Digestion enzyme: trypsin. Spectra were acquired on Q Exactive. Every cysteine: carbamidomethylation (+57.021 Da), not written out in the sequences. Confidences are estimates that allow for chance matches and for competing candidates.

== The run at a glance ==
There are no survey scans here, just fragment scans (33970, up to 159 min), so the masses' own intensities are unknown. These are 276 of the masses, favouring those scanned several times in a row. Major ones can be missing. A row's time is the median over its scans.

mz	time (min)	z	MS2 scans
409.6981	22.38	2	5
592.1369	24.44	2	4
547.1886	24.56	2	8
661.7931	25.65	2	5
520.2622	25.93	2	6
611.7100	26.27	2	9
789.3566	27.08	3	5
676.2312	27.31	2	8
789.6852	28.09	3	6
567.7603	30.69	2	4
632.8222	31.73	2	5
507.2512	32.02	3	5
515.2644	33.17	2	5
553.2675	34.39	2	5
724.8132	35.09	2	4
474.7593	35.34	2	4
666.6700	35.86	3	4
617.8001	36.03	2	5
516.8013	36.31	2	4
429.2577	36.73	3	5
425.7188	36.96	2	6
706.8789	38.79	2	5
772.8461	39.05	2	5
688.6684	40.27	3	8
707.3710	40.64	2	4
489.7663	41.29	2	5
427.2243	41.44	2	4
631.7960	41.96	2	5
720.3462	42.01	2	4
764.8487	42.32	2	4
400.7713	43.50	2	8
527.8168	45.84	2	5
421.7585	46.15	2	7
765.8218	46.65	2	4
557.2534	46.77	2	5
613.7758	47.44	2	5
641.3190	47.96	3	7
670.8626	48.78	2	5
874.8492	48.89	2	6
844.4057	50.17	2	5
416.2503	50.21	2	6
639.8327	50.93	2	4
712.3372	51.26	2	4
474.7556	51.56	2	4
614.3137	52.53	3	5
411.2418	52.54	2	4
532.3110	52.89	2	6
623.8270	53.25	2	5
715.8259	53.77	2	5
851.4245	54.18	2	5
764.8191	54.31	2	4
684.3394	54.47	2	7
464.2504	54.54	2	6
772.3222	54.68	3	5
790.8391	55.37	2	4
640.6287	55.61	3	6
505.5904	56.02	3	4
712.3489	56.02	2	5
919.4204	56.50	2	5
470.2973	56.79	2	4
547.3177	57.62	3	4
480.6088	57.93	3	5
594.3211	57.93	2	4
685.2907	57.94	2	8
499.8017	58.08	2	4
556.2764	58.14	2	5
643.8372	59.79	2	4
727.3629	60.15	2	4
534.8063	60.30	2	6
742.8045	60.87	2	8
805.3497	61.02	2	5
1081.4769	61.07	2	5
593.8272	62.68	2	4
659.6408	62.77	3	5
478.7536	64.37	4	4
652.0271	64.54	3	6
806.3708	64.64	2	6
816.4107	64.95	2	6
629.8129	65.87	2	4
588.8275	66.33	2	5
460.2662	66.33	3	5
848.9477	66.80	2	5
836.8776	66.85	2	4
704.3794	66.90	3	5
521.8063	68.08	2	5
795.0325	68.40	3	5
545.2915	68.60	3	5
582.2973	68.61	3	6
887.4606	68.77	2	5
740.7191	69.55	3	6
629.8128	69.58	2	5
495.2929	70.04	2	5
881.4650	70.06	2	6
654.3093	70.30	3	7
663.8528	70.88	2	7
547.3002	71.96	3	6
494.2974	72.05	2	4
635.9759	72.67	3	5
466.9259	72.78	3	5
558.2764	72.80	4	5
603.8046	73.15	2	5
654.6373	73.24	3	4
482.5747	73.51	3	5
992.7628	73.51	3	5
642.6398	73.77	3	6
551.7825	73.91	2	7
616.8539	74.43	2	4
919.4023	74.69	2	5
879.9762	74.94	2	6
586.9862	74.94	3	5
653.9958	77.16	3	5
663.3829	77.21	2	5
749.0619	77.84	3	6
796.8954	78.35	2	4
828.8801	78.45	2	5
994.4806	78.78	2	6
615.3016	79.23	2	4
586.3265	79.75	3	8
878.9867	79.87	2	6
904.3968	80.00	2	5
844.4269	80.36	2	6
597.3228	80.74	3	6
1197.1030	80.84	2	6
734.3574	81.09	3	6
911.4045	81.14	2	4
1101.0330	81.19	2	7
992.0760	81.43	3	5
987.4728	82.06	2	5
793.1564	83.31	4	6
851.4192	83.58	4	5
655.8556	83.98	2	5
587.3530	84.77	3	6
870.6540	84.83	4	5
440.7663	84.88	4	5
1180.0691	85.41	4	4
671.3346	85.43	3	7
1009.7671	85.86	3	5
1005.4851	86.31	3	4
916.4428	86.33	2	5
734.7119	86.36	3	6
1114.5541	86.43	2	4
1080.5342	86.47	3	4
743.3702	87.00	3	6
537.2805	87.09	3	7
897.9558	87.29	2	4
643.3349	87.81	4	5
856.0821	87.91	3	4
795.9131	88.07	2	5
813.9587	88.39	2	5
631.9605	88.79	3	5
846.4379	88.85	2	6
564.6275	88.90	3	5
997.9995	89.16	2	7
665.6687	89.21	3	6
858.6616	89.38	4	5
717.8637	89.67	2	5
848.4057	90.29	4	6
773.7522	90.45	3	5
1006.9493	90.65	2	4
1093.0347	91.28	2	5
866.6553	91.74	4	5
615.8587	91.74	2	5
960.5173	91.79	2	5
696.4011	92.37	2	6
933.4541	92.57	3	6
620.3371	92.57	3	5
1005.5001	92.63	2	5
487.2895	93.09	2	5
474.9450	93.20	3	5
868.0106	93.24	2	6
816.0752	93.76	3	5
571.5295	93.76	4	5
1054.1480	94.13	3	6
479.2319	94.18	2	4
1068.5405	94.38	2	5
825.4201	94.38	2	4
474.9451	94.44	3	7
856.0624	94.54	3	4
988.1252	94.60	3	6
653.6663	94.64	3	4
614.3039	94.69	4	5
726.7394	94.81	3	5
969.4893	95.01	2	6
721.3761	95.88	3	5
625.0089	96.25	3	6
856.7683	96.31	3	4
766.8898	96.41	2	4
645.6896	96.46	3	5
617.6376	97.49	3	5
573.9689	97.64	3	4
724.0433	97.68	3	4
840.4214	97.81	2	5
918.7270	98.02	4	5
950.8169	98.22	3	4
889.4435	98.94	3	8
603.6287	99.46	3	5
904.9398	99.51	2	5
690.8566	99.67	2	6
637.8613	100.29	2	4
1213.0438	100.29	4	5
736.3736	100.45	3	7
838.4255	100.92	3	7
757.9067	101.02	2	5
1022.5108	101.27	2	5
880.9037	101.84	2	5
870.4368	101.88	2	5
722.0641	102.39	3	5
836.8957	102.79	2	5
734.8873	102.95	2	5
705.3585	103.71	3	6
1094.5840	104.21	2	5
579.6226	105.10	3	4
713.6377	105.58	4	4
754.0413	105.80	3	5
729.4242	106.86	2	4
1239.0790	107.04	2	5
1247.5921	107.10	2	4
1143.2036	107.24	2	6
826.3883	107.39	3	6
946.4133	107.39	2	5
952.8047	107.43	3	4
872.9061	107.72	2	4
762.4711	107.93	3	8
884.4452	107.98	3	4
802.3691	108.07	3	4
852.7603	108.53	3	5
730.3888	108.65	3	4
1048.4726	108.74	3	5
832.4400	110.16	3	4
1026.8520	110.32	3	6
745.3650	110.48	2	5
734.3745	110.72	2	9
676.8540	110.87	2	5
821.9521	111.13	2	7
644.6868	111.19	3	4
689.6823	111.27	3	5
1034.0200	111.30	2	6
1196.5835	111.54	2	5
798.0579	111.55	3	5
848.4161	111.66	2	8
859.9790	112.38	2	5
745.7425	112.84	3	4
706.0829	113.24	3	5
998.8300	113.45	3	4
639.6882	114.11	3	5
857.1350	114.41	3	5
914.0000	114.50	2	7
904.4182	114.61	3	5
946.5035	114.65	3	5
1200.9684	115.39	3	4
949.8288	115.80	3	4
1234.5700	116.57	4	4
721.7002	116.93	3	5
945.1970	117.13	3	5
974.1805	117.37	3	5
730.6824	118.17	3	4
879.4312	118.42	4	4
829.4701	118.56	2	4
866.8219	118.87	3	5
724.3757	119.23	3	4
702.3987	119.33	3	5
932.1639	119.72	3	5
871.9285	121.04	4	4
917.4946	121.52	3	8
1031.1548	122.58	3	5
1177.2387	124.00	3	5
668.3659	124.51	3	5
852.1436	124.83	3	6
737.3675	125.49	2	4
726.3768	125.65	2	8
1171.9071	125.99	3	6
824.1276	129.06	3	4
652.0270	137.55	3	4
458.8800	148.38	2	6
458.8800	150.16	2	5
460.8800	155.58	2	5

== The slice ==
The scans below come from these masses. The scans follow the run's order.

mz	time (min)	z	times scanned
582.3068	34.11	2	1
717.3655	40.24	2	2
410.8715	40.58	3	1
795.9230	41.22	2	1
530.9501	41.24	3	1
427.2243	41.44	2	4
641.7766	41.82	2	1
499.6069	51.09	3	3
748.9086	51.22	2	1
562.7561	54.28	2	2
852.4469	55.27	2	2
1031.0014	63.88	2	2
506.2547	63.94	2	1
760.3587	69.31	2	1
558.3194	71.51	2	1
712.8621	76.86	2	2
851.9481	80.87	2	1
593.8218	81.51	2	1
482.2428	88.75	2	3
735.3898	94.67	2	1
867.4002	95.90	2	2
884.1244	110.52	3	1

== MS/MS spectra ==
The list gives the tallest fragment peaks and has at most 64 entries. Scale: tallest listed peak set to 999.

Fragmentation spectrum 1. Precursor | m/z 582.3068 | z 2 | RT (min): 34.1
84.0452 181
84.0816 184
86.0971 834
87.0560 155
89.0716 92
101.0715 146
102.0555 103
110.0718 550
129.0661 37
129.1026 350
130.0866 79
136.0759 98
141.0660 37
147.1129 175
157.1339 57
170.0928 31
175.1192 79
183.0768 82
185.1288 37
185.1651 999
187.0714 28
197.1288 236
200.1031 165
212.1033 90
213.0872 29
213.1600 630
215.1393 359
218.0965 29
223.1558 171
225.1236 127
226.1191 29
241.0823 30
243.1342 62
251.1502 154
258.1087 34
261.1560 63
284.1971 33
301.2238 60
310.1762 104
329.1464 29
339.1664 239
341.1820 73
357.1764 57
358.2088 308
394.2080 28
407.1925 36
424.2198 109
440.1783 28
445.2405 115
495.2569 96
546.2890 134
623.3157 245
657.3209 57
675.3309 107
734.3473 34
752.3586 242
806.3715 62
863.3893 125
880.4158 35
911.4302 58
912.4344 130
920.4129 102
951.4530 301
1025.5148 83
Matched peaks:
y1 147.1129
y2 310.1762
y3 424.2198
y4 495.2569
y6 623.3157
y7 752.3586
y8 880.4158
y9 951.4530
b2 213.1600
b3 284.1971
y1-H2O 129.1026
y1-NH3 130.0866
y3-NH3 407.1925
y7-H2O 734.3473
y8-NH3 863.3893
a2 185.1651
internal-GA 129.0661
internal-LA-CO 157.1339
internal-LA 185.1288
internal-EG 187.0714
internal-AQ 200.1031
internal-QE 258.1087
internal-AQE 329.1464
imm. E-H2O 84.0452
imm. K-NH3 84.0816
imm. L/I 86.0971
imm. N 87.0560
imm. Q 101.0715
imm. E 102.0555
imm. Y 136.0759
Best candidate: VLAQEGAANYK
Posterior probability: 99%
Alternative assignments: -

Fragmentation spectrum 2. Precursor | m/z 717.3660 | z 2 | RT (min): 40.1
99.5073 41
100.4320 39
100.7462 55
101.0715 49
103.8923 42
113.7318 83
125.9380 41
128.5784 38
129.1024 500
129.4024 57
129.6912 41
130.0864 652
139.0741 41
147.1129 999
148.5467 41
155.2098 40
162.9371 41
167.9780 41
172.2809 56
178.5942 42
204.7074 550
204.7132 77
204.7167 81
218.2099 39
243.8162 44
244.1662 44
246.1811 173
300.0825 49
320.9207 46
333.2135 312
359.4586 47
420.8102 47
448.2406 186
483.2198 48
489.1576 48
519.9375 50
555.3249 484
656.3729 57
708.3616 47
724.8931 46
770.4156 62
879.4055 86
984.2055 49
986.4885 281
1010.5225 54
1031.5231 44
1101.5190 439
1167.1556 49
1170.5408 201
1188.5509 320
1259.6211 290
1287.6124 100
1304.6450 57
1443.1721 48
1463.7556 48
Matched peaks:
y1 147.1129
y2 246.1811
y3 333.2135
y4 448.2406
y8 879.4055
b5 555.3249
b6 656.3729
b7 770.4156
b9 986.4885
b10 1101.5190
b11 1188.5509
b12 1287.6124
y1-H2O 129.1024
y1-NH3 130.0864
y12-H2O 1259.6211
b11-H2O 1170.5408
p-H2O^2+ 708.3616
Best candidate: RLGLDTNTDDSVK
Posterior probability: 99%
Alternative assignments: -

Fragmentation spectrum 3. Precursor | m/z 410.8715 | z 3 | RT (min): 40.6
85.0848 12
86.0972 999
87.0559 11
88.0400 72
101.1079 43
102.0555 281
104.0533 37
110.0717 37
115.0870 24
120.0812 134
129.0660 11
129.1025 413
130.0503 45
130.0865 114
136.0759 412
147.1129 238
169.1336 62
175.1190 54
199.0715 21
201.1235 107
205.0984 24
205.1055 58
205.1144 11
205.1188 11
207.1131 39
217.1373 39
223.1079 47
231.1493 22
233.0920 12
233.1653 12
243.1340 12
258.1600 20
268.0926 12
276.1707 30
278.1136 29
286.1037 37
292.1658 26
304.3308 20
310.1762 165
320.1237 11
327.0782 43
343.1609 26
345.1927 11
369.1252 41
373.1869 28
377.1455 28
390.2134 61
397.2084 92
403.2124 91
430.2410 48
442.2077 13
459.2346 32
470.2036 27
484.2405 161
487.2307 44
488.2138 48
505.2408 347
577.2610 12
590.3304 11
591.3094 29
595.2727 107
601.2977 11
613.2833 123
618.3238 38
Matched peaks:
y1 147.1129
y2 310.1762
y3 397.2084
y4 484.2405
y5 613.2833
b2 276.1707
b3 390.2134
b4 505.2408
b5 618.3238
y1-H2O 129.1025
y1-NH3 130.0865
y2-H2O 292.1658
y5-H2O 595.2727
b2-H2O 258.1600
b3-NH3 373.1869
b4-H2O 487.2307
b4-NH3 488.2138
b5-NH3 601.2977
a1 101.1079
a5 590.3304
internal-LE 243.1340
internal-NDL 343.1609
internal-FND 377.1455
imm. L/I 86.0972
imm. N 87.0559
imm. D 88.0400
imm. E 102.0555
imm. F 120.0812
imm. Y 136.0759
Best candidate: KFNDLESSYK
Posterior probability: 99%
Alternative assignments: -

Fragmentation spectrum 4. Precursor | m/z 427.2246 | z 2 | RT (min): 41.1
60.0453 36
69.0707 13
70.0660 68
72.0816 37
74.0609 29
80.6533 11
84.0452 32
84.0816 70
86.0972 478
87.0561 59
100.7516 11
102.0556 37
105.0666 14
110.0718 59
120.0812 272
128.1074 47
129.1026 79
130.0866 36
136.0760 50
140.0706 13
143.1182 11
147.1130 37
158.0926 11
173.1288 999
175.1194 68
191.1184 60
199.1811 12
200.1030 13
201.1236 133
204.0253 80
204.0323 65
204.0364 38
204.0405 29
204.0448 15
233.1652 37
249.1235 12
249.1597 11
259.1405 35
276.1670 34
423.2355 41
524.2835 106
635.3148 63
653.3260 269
Matched peaks:
y1 175.1194
y2 276.1670
y3 423.2355
y4 524.2835
y5 653.3260
b2 201.1236
y1-NH3 158.0926
y2-NH3 259.1405
y5-H2O 635.3148
a1 60.0453
a2 173.1288
internal-TF 249.1235
imm. T 74.0609
imm. E-H2O 84.0452
imm. L/I 86.0972
imm. E 102.0556
imm. F 120.0812
Best candidate: SIETFTR
Posterior probability: 85%
Alternative assignments: -

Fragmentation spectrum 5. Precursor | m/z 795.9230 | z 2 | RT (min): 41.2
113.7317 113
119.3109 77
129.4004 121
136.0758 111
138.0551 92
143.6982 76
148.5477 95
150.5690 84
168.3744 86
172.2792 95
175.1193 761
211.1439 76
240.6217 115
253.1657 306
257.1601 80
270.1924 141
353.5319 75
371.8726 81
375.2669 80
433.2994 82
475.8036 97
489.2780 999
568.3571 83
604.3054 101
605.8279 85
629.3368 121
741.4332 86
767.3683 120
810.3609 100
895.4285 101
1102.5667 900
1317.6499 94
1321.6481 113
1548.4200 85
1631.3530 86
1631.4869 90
Matched peaks:
y1 175.1193
y4 489.2780
y5 604.3054
y6 767.3683
y7 895.4285
y11 1321.6481
b2 270.1924
b5 568.3571
b9 1102.5667
b11 1317.6499
y2-NH3 257.1601
b2-NH3 253.1657
imm. Y 136.0758
Best candidate: LRGLQQQYDSQVR
Posterior probability: 99%
Alternative assignments: -

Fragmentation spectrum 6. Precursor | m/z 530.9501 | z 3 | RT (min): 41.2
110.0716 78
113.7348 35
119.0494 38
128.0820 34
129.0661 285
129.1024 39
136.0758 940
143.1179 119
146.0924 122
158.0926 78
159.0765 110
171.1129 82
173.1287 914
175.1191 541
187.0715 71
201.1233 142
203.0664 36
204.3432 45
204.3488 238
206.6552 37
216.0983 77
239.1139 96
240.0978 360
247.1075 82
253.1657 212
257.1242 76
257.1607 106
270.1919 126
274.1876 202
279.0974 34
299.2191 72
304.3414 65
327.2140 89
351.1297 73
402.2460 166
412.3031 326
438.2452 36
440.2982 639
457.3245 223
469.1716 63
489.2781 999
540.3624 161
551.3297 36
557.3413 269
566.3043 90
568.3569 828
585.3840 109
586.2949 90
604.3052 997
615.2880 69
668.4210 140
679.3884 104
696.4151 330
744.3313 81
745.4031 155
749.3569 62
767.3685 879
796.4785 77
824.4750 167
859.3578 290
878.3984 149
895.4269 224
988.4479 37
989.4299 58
Same neutral mass as scan 5, at another charge and at about the same time. Shared peaks include scan 5's b2, b5, y1, y4, y5, y6 and y7.
Matched peaks:
y1 175.1191
y2 274.1876
y3 402.2460
y4 489.2781
y5 604.3052
y6 767.3685
y7 895.4269
b2 270.1919
b3 327.2140
b4 440.2982
b5 568.3569
b6 696.4151
b7 824.4750
y1-NH3 158.0926
y2-NH3 257.1607
y5-H2O 586.2949
y6-H2O 749.3569
y7-NH3 878.3984
b2-NH3 253.1657
b5-NH3 551.3297
b6-NH3 679.3884
a3 299.2191
a4 412.3031
a5 540.3624
a6 668.4210
a7 796.4785
internal-GL-CO 143.1179
internal-GL 171.1129
internal-DS 203.0664
internal-SQ 216.0983
internal-QQ 257.1242
internal-YD 279.0974
imm. Y 136.0758
Best candidate: LRGLQQQYDSQVR
Posterior probability: 99%
Alternative assignments: -

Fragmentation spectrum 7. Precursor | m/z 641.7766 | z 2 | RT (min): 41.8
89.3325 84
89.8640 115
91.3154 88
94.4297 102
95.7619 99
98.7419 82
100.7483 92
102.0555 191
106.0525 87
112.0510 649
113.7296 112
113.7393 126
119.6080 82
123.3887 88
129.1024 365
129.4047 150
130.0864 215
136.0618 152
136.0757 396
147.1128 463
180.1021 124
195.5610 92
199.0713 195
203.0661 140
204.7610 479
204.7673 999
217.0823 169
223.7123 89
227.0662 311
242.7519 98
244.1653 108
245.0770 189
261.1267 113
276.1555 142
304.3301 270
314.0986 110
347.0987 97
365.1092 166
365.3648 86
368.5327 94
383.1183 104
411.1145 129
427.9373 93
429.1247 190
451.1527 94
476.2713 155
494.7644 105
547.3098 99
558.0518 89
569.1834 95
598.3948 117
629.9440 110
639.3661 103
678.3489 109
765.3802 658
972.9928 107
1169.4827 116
Matched peaks:
y1 147.1128
y2 276.1555
y4 476.2713
y5 547.3098
y6 678.3489
y7 765.3802
b2 245.0770
y1-H2O 129.1024
y1-NH3 130.0864
b2-H2O 227.0662
b3-H2O 314.0986
b4-H2O 429.1247
a1 102.0555
a2 217.0823
Best candidate: EDSDASMASLEK
Posterior probability: 99%
Alternative assignments: -

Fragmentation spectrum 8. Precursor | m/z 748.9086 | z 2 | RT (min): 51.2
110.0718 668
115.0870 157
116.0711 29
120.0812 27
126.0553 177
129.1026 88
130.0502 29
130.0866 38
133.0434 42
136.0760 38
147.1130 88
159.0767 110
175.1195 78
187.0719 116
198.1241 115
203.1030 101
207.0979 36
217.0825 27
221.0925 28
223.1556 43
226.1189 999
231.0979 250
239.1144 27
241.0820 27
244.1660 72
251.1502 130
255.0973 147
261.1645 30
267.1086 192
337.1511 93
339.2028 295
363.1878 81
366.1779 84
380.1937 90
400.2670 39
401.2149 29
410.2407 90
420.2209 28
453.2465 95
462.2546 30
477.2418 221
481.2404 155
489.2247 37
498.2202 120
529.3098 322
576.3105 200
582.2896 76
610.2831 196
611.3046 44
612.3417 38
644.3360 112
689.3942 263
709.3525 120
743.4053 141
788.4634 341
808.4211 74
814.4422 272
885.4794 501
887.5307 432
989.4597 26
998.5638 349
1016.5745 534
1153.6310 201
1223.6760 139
Matched peaks:
y1 175.1195
y4 420.2209
y5 477.2418
y6 576.3105
y7 689.3942
y8 788.4634
y9 887.5307
y10 1016.5745
y11 1153.6310
b2 231.0979
b4 481.2404
b5 610.2831
b6 709.3525
b7 808.4211
y10-H2O 998.5638
a2 203.1030
a4 453.2465
a5 582.2896
internal-IH-CO 223.1556
internal-HE-CO 239.1144
internal-IH 251.1502
internal-HE 267.1086
internal-HEV 366.1779
internal-EIH 380.1937
imm. H 110.0718
Best candidate: TEIHEVVLVGGSTR
Posterior probability: 99%
Alternative assignments: -

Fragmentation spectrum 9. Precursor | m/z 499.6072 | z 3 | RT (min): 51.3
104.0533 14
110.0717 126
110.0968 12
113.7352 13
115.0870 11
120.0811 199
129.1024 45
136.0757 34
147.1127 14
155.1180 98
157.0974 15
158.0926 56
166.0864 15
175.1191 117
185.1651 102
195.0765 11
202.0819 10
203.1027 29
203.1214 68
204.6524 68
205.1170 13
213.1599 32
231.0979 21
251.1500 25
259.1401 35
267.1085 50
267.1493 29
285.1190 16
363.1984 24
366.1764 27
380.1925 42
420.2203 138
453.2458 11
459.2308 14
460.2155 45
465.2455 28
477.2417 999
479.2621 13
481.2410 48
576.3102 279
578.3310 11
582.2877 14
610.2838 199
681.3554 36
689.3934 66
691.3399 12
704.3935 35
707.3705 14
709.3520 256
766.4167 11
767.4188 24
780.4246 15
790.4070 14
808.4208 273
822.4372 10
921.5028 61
The same neutral mass as scan 8, at another charge and at about the same time. Recurring here: that scan's b5, b6, b7, y1, y4, y5, y6 and y7.
Matched peaks:
y1 175.1191
y3 363.1984
y4 420.2203
y5 477.2417
y6 576.3102
y7 689.3934
b2 231.0979
b4 481.2410
b5 610.2838
b6 709.3520
b7 808.4208
b8 921.5028
y1-NH3 158.0926
y2-NH3 259.1401
y5-H2O 459.2308
y5-NH3 460.2155
b6-H2O 691.3399
b7-H2O 790.4070
a2 203.1027
a4 453.2458
a5 582.2877
a6 681.3554
a7 780.4246
internal-VG-CO 129.1024
internal-VG 157.0974
internal-VL-CO 185.1651
internal-GGS 202.0819
internal-VL 213.1599
internal-IH 251.1500
internal-HE 267.1085
internal-HEV 366.1764
internal-EIH 380.1925
internal-HEVV 465.2455
internal-IHEV 479.2621
imm. H 110.0717
Best candidate: TEIHEVVLVGGSTR
Posterior probability: 99%
Alternative assignments: -

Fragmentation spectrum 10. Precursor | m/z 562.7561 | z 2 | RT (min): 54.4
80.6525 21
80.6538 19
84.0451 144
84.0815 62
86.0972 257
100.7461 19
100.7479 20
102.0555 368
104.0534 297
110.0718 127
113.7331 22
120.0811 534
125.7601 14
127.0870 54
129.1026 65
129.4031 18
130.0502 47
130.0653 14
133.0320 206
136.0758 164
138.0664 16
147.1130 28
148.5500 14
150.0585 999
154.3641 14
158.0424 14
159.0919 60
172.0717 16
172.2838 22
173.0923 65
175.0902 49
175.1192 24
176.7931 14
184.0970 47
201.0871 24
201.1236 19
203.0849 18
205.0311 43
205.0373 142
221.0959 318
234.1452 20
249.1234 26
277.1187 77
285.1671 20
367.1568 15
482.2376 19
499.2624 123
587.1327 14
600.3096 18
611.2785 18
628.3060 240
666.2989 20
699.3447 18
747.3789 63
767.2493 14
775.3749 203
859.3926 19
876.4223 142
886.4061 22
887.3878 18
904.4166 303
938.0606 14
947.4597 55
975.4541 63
Matched peaks:
y1 150.0585
y2 221.0959
b2 285.1671
b4 499.2624
b5 628.3060
b6 775.3749
b7 904.4166
b8 975.4541
y2-H2O 203.0849
b4-NH3 482.2376
b5-NH3 611.2785
b7-H2O 886.4061
b7-NH3 887.3878
a5 600.3096
a6 747.3789
a7 876.4223
a8 947.4597
internal-EA-CO 173.0923
internal-EA 201.0871
internal-EF-CO 249.1234
internal-EF 277.1187
imm. E-H2O 84.0451
imm. E 102.0555
imm. M 104.0534
imm. F 120.0811
Best candidate: QRVDEFEAM
Posterior probability: 99%
Alternative assignments: -

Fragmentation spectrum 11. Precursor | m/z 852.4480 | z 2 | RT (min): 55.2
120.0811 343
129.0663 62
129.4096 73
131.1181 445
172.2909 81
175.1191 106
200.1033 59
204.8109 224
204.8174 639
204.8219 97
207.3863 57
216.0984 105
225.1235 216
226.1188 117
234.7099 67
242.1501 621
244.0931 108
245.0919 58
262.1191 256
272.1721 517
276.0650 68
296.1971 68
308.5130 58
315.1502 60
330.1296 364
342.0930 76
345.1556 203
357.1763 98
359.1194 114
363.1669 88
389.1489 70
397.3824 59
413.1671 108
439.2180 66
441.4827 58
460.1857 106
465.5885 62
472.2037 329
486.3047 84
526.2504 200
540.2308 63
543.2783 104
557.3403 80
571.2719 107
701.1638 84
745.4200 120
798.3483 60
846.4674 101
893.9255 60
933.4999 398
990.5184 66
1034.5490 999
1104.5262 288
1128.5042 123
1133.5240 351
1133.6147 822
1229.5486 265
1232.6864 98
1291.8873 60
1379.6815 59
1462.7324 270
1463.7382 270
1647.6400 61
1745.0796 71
Matched peaks:
y1 175.1191
y2 272.1721
y4 486.3047
y5 557.3403
y7 745.4200
y8 846.4674
y9 933.4999
y10 1034.5490
y11 1133.6147
y12 1232.6864
y14 1462.7324
b2 242.1501
b3 357.1763
b4 472.2037
b5 571.2719
b2-NH3 225.1235
a5 543.2783
internal-QD-CO 216.0984
internal-QD 244.0931
internal-DDV 330.1296
internal-QDD 359.1194
y14 isotope 1463.7382
Best candidate: LQDDVVTSTSTATIPR
Posterior probability: 99%
Alternative assignments: -

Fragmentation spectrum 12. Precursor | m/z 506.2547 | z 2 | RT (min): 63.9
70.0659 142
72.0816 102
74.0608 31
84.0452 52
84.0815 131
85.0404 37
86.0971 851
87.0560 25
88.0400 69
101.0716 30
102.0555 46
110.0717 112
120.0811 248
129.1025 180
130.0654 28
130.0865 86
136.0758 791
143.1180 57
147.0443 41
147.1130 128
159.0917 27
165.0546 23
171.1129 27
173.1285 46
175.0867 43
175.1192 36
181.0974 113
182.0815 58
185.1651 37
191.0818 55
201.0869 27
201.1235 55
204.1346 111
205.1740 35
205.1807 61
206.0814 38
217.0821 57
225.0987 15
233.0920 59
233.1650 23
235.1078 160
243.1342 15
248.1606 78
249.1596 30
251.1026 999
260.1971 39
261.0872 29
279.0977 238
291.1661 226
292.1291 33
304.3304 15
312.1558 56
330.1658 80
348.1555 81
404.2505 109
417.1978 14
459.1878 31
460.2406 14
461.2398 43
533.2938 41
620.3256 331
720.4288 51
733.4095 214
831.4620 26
Matched peaks:
y1 147.1130
y2 204.1346
y3 291.1661
y4 404.2505
y5 533.2938
y6 620.3256
y7 733.4095
b2 279.0977
y1-H2O 129.1025
y1-NH3 130.0865
b2-H2O 261.0872
a1 88.0400
a2 251.1026
internal-LS-CO 173.1285
internal-LS 201.1235
internal-SE 217.0821
internal-EL 243.1342
internal-LSE-H2O 312.1558
internal-LSE 330.1658
internal-SELS 417.1978
imm. E-H2O 84.0452
imm. K-NH3 84.0815
imm. L/I 86.0971
imm. E 102.0555
imm. Y 136.0758
Best candidate: DYLSELSGK
Posterior probability: 99%
Alternative assignments: -

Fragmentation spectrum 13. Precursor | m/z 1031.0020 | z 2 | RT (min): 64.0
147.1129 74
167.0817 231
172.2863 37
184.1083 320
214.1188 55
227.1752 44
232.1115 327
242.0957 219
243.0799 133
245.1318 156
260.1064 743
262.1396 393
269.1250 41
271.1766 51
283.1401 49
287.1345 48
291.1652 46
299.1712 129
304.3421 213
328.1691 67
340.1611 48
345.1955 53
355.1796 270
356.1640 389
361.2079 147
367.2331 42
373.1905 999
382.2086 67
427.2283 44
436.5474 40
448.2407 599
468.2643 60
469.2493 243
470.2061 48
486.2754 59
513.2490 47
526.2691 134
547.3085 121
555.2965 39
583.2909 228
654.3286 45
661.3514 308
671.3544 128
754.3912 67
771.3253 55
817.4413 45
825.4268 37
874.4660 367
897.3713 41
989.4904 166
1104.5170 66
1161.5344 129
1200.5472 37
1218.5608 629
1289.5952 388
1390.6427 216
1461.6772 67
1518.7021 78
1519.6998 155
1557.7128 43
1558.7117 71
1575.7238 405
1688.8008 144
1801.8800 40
Matched peaks:
y1 147.1129
y2 262.1396
y3 361.2079
y4 448.2407
y5 547.3085
y6 661.3514
y8 817.4413
y9 874.4660
y10 989.4904
y11 1104.5170
y12 1161.5344
y13 1218.5608
y14 1289.5952
y15 1390.6427
y16 1461.6772
y17 1518.7021
y18 1575.7238
y19 1688.8008
y20 1801.8800
b2 260.1064
b3 373.1905
b4 486.2754
b7 671.3544
y13-H2O 1200.5472
y18-H2O 1557.7128
b2-H2O 242.0957
b2-NH3 243.0799
b3-H2O 355.1796
b3-NH3 356.1640
b4-H2O 468.2643
b4-NH3 469.2493
b5-NH3 526.2691
b6-NH3 583.2909
b7-NH3 654.3286
b8-H2O 754.3912
b9-H2O 825.4268
a2 232.1115
a3 345.1955
internal-VN 214.1188
internal-LL 227.1752
internal-ML 245.1318
internal-GGAT 287.1345
internal-LGGA 299.1712
y18-H2O isotope 1558.7117
Best candidate: QMLLGGATAGGDDGGVNVSVDK
Posterior probability: 75%
Alternative assignments: -

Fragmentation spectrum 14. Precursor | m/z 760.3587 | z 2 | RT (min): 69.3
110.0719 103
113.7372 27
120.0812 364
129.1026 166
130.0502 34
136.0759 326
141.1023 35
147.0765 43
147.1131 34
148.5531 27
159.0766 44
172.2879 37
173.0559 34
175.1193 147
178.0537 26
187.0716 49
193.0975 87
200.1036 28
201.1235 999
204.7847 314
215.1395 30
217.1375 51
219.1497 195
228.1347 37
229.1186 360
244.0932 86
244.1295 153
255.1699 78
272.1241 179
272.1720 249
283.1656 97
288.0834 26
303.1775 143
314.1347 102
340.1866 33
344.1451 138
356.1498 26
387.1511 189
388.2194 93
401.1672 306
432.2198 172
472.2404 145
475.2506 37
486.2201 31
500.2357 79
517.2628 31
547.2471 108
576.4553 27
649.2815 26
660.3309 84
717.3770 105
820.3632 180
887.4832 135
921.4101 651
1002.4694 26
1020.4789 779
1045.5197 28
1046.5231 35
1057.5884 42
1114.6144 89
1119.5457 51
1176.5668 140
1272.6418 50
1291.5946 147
Matched peaks:
y1 175.1193
y2 303.1775
y3 432.2198
y4 547.2471
y5 660.3309
y6 820.3632
y7 921.4101
y8 1020.4789
y9 1119.5457
y10 1176.5668
y11 1291.5946
b2 229.1186
b3 344.1451
b4 401.1672
b5 500.2357
y8-H2O 1002.4694
a2 201.1235
a5 472.2404
internal-DG 173.0559
internal-DGV 272.1241
internal-LDEQ 486.2201
Best candidate: DIDGVVTCLDEQR
Posterior probability: 99%
Alternative assignments: -
Probably mixed in: DAGYGGLGLSIEGPSK, 2+, precursor 760.88. Ions: y1 147.1131, b2 187.0716, b3 244.0932, y4 388.2194, y5 517.2628, y7 717.3770, y9 887.4832, y11 1057.5884, y12 1114.6144

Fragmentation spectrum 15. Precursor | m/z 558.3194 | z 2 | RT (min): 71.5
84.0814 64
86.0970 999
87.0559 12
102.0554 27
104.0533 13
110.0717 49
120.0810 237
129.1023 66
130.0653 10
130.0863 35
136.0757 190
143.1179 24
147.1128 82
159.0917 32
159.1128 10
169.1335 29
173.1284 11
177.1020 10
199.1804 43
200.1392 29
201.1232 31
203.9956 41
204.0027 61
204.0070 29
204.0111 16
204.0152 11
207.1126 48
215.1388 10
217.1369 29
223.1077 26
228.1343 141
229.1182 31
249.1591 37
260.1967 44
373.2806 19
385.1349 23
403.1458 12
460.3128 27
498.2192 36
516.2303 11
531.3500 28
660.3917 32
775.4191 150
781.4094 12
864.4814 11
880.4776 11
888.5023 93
Matched peaks:
y1 147.1128
y2 260.1967
y3 373.2806
y4 460.3128
y5 531.3500
y6 660.3917
y7 775.4191
y8 888.5023
b3 228.1343
y1-H2O 129.1023
y1-NH3 130.0863
a2 87.0559
a3 200.1392
internal-SL-CO 173.1284
internal-SL 201.1232
internal-ID 229.1182
internal-DEAS 403.1458
imm. K-NH3 84.0814
imm. L/I 86.0970
imm. E 102.0554
Best candidate: GGIIDEASLLK
Posterior probability: 99%
Alternative assignments: -

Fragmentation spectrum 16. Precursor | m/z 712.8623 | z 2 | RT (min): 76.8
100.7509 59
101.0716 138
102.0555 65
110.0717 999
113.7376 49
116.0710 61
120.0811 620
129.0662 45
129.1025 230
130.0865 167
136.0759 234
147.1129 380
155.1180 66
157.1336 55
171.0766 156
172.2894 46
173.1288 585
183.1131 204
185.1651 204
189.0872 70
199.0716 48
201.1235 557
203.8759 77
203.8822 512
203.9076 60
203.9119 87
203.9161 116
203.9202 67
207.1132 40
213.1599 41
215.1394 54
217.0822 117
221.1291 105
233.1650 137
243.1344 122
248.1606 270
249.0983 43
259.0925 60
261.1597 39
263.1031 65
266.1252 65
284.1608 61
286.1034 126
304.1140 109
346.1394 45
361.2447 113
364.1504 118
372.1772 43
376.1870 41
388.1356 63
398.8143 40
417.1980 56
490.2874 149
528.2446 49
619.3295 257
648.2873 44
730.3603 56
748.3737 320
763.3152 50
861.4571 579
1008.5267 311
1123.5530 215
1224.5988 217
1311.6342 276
Matched peaks:
y1 147.1129
y2 248.1606
y3 361.2447
y4 490.2874
y5 619.3295
y6 748.3737
y7 861.4571
y8 1008.5267
y9 1123.5530
y10 1224.5988
y11 1311.6342
b2 201.1235
b4 417.1980
y1-H2O 129.1025
y1-NH3 130.0865
y6-H2O 730.3603
b2-H2O 183.1131
b3-H2O 284.1608
a2 173.1288
internal-ST-H2O 171.0766
internal-ST 189.0872
internal-TD-H2O 199.0716
internal-IT 215.1394
internal-TD 217.0822
internal-FL-CO 233.1650
internal-LE 243.1344
internal-EE 259.0925
internal-FL 261.1597
internal-DF 263.1031
internal-STD-H2O 286.1034
internal-STD 304.1140
internal-TDF-H2O 346.1394
internal-TDF 364.1504
internal-LEE 372.1772
internal-DFL 376.1870
internal-EEE 388.1356
imm. E 102.0555
imm. F 120.0811
Best candidate: ISTDFLEEEITK
Posterior probability: 99%
Alternative assignments: -

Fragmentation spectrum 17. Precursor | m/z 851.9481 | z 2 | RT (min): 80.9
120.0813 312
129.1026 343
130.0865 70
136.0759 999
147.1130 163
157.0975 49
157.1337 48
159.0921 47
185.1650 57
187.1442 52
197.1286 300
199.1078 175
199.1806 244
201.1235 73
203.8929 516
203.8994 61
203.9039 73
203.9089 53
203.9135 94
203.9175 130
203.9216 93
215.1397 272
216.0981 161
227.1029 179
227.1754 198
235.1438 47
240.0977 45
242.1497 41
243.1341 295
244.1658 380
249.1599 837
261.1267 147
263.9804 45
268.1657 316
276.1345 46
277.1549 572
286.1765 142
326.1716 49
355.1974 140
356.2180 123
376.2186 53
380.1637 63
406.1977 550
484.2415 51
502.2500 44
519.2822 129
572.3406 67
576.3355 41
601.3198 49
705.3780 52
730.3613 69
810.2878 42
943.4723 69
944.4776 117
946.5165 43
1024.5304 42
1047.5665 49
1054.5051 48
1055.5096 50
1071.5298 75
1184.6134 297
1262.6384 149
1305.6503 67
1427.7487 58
Matched peaks:
y1 147.1130
y2 244.1658
y4 502.2500
y5 601.3198
y6 730.3613
y8 943.4723
y9 1071.5298
y10 1184.6134
b2 277.1549
b3 406.1977
b4 519.2822
y1-H2O 129.1026
y1-NH3 130.0865
y3-H2O 355.1974
y4-H2O 484.2415
y9-NH3 1054.5051
a2 249.1599
internal-EP-CO 199.1078
internal-IL-CO 199.1806
internal-LE-CO 215.1397
internal-EP 227.1029
internal-IL 227.1754
internal-LQ 242.1497
internal-LE 243.1341
internal-LEI 356.2180
imm. Y 136.0759
y9-NH3 isotope 1055.5096
Best candidate: YLEILQNVEVEEPK
Posterior probability: 99%
Alternative assignments: -

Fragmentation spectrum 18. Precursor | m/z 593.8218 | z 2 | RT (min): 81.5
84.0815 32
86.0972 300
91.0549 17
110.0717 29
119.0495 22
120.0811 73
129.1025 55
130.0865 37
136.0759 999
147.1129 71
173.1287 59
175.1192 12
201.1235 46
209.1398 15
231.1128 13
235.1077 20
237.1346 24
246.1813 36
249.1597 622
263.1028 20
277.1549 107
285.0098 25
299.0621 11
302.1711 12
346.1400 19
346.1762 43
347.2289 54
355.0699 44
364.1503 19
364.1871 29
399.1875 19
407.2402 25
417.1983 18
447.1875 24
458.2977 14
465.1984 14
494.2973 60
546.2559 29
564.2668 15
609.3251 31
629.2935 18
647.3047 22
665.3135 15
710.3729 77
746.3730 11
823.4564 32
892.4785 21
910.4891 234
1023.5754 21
Matched peaks:
y1 147.1129
y2 246.1813
y3 347.2289
y4 494.2973
y5 609.3251
y6 710.3729
y7 823.4564
y8 910.4891
y9 1023.5754
b2 277.1549
b3 364.1871
y1-H2O 129.1025
y1-NH3 130.0865
y8-H2O 892.4785
b3-H2O 346.1762
a2 249.1597
internal-LS-CO 173.1287
internal-LS 201.1235
internal-DF-CO 235.1077
internal-DF 263.1028
internal-SLT 302.1711
internal-TDF-H2O 346.1400
internal-TDF 364.1503
internal-SLTD 417.1983
internal-TDFT 465.1984
imm. K-NH3 84.0815
imm. L/I 86.0972
imm. F 120.0811
imm. Y 136.0759
Best candidate: YLSLTDFTVK
Posterior probability: 99%
Alternative assignments: -

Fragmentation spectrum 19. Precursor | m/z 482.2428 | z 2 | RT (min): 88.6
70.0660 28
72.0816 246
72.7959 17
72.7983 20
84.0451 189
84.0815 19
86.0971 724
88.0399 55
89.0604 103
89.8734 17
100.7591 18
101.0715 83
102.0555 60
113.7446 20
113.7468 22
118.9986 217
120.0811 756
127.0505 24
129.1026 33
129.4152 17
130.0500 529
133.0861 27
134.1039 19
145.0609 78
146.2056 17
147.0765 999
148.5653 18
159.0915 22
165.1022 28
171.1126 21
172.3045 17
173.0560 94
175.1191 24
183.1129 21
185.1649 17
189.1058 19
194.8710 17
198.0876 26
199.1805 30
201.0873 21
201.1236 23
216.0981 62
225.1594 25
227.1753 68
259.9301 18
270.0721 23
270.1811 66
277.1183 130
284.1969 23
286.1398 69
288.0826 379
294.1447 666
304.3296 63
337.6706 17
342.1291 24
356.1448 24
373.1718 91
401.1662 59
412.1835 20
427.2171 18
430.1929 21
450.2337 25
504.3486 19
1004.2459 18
Matched peaks:
y1 147.0765
y2 294.1447
y4 450.2337
b2 173.0560
b3 288.0826
b4 401.1662
y1-NH3 130.0500
y2-NH3 277.1183
b3-H2O 270.0721
a1 88.0399
a2 145.0609
a4 373.1718
internal-LG 171.1126
internal-IL-CO 199.1805
internal-IL 227.1753
internal-LGV 270.1811
internal-ILG 284.1969
internal-GDI 286.1398
imm. V 72.0816
imm. Q-NH3 84.0451
imm. L/I 86.0971
imm. Q 101.0715
imm. F 120.0811
Best candidate: DGDILGVFQ
Posterior probability: 98%
Alternative assignments: -

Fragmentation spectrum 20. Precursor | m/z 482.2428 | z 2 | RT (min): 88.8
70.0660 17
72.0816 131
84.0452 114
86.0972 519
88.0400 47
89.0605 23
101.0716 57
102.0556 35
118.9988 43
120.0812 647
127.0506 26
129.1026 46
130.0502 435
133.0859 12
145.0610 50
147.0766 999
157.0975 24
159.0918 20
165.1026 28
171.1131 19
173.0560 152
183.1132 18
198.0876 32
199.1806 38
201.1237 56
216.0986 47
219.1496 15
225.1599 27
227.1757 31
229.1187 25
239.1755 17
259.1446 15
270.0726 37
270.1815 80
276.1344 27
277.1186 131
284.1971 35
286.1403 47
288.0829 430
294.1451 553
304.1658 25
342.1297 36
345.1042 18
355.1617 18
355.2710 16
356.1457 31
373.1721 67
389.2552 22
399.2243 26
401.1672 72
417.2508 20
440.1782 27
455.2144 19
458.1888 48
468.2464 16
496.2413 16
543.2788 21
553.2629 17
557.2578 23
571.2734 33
Same precursor as scan 19 and at about the same time. The peaks in common include scan 19's b2, b3, b4, y1 and y2.
Matched peaks:
y1 147.0766
y2 294.1451
b2 173.0560
b3 288.0829
b4 401.1672
b6 571.2734
y1-NH3 130.0502
y2-H2O 276.1344
y2-NH3 277.1186
b3-H2O 270.0726
b5-H2O 496.2413
b6-H2O 553.2629
a1 88.0400
a2 145.0610
a4 373.1721
a6 543.2788
internal-GV-CO 129.1026
internal-GV 157.0975
internal-LG 171.1131
internal-IL-CO 199.1806
internal-DI-CO 201.1237
internal-IL 227.1757
internal-DI 229.1187
internal-LGV 270.1815
internal-ILG 284.1971
internal-GDI 286.1403
internal-GVF 304.1658
internal-GDIL 399.2243
internal-LGVF 417.2508
imm. V 72.0816
imm. Q-NH3 84.0452
imm. L/I 86.0972
imm. Q 101.0716
imm. F 120.0812
Best candidate: DGDILGVFQ
Posterior probability: 98%
Alternative assignments: -

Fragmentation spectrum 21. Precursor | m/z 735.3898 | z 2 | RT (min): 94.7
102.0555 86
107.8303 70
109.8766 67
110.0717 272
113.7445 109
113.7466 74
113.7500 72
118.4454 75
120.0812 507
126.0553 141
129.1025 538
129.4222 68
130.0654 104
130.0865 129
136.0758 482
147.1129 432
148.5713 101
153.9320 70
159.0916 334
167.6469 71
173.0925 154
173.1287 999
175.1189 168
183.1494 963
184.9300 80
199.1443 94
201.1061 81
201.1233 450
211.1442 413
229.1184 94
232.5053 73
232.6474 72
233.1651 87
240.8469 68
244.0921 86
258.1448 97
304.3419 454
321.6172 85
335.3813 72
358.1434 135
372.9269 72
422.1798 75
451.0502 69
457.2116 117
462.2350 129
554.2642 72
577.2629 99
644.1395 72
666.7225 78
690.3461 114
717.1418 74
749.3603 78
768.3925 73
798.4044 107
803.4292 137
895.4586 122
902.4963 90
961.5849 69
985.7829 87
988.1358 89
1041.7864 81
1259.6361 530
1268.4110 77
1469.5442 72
Matched peaks:
y1 147.1129
y3 462.2350
y4 577.2629
y5 690.3461
y6 803.4292
y7 902.4963
y10 1259.6361
b2 211.1442
y1-H2O 129.1025
y1-NH3 130.0865
y2-H2O 258.1448
a2 183.1494
internal-PME 358.1434
internal-PMEV 457.2116
internal-PPMEV 554.2642
imm. E 102.0555
imm. W 159.0916
Best candidate: LPPMEVIIDWEK
Posterior probability: 99%
Alternative assignments: -

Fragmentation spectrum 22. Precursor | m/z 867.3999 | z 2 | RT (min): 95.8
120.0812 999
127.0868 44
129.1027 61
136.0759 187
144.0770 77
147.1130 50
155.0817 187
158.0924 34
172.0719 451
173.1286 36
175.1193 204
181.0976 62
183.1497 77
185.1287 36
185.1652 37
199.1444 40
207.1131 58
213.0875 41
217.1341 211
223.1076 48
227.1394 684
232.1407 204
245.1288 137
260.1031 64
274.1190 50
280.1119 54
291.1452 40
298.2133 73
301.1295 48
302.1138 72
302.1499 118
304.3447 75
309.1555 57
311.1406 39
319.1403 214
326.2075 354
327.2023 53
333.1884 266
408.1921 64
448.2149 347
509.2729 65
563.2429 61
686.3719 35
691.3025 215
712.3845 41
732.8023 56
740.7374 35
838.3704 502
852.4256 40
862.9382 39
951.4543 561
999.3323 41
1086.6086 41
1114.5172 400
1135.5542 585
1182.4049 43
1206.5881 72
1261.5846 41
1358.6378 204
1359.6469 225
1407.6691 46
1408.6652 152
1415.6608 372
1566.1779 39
Matched peaks:
y1 175.1193
y2 232.1407
y4 448.2149
y5 563.2429
y6 691.3025
y7 838.3704
y8 951.4543
y9 1114.5172
y10 1261.5846
y11 1358.6378
y12 1415.6608
b2 172.0719
b3 319.1403
y1-NH3 158.0924
b3-H2O 301.1295
b3-NH3 302.1138
a2 144.0770
a3 291.1452
internal-GP-CO 127.0868
internal-GP 155.0817
internal-PF-CO 217.1341
internal-PF 245.1288
internal-FGP 302.1499
internal-FY 311.1406
internal-PFY 408.1921
imm. F 120.0812
imm. Y 136.0759
y11 isotope 1359.6469
Best candidate: NGFGPFYLFQDSEGR
Posterior probability: 99%
Alternative assignments: -

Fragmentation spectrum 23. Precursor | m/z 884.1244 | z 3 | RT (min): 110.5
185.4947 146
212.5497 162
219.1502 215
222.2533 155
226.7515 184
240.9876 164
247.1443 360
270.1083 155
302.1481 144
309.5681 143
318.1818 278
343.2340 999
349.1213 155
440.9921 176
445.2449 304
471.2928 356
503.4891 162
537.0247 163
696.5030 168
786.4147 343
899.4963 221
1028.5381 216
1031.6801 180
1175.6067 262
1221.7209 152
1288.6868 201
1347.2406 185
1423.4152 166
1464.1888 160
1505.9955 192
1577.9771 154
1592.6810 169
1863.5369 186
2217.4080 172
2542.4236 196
Matched peaks:
y3 343.2340
y5 471.2928
y7 786.4147
y8 899.4963
y9 1028.5381
y10 1175.6067
y11 1288.6868
b2 247.1443
b3 318.1818
a2 219.1502
internal-PTFV 445.2449
Best candidate: VFAPTFVQGTEGQLFEIWEGAPVK
Posterior probability: 90%
Alternative assignments: -

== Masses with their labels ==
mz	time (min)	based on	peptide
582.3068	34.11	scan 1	VLAQEGAANYK
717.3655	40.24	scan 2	RLGLDTNTDDSVK
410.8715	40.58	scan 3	KFNDLESSYK
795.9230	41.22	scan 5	LRGLQQQYDSQVR
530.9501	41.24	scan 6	LRGLQQQYDSQVR
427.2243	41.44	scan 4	SIETFTR
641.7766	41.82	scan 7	EDSDASMASLEK
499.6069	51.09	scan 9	TEIHEVVLVGGSTR
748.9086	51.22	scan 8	TEIHEVVLVGGSTR
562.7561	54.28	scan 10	QRVDEFEAM
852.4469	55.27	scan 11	LQDDVVTSTSTATIPR
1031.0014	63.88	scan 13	QMLLGGATAGGDDGGVNVSVDK (uncertain)
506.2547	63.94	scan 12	DYLSELSGK
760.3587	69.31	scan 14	DIDGVVTCLDEQR
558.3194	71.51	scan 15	GGIIDEASLLK
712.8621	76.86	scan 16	ISTDFLEEEITK
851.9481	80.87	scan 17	YLEILQNVEVEEPK
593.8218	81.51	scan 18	YLSLTDFTVK
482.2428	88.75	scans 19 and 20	DGDILGVFQ
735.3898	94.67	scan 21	LPPMEVIIDWEK
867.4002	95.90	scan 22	NGFGPFYLFQDSEGR
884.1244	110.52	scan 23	VFAPTFVQGTEGQLFEIWEGAPVK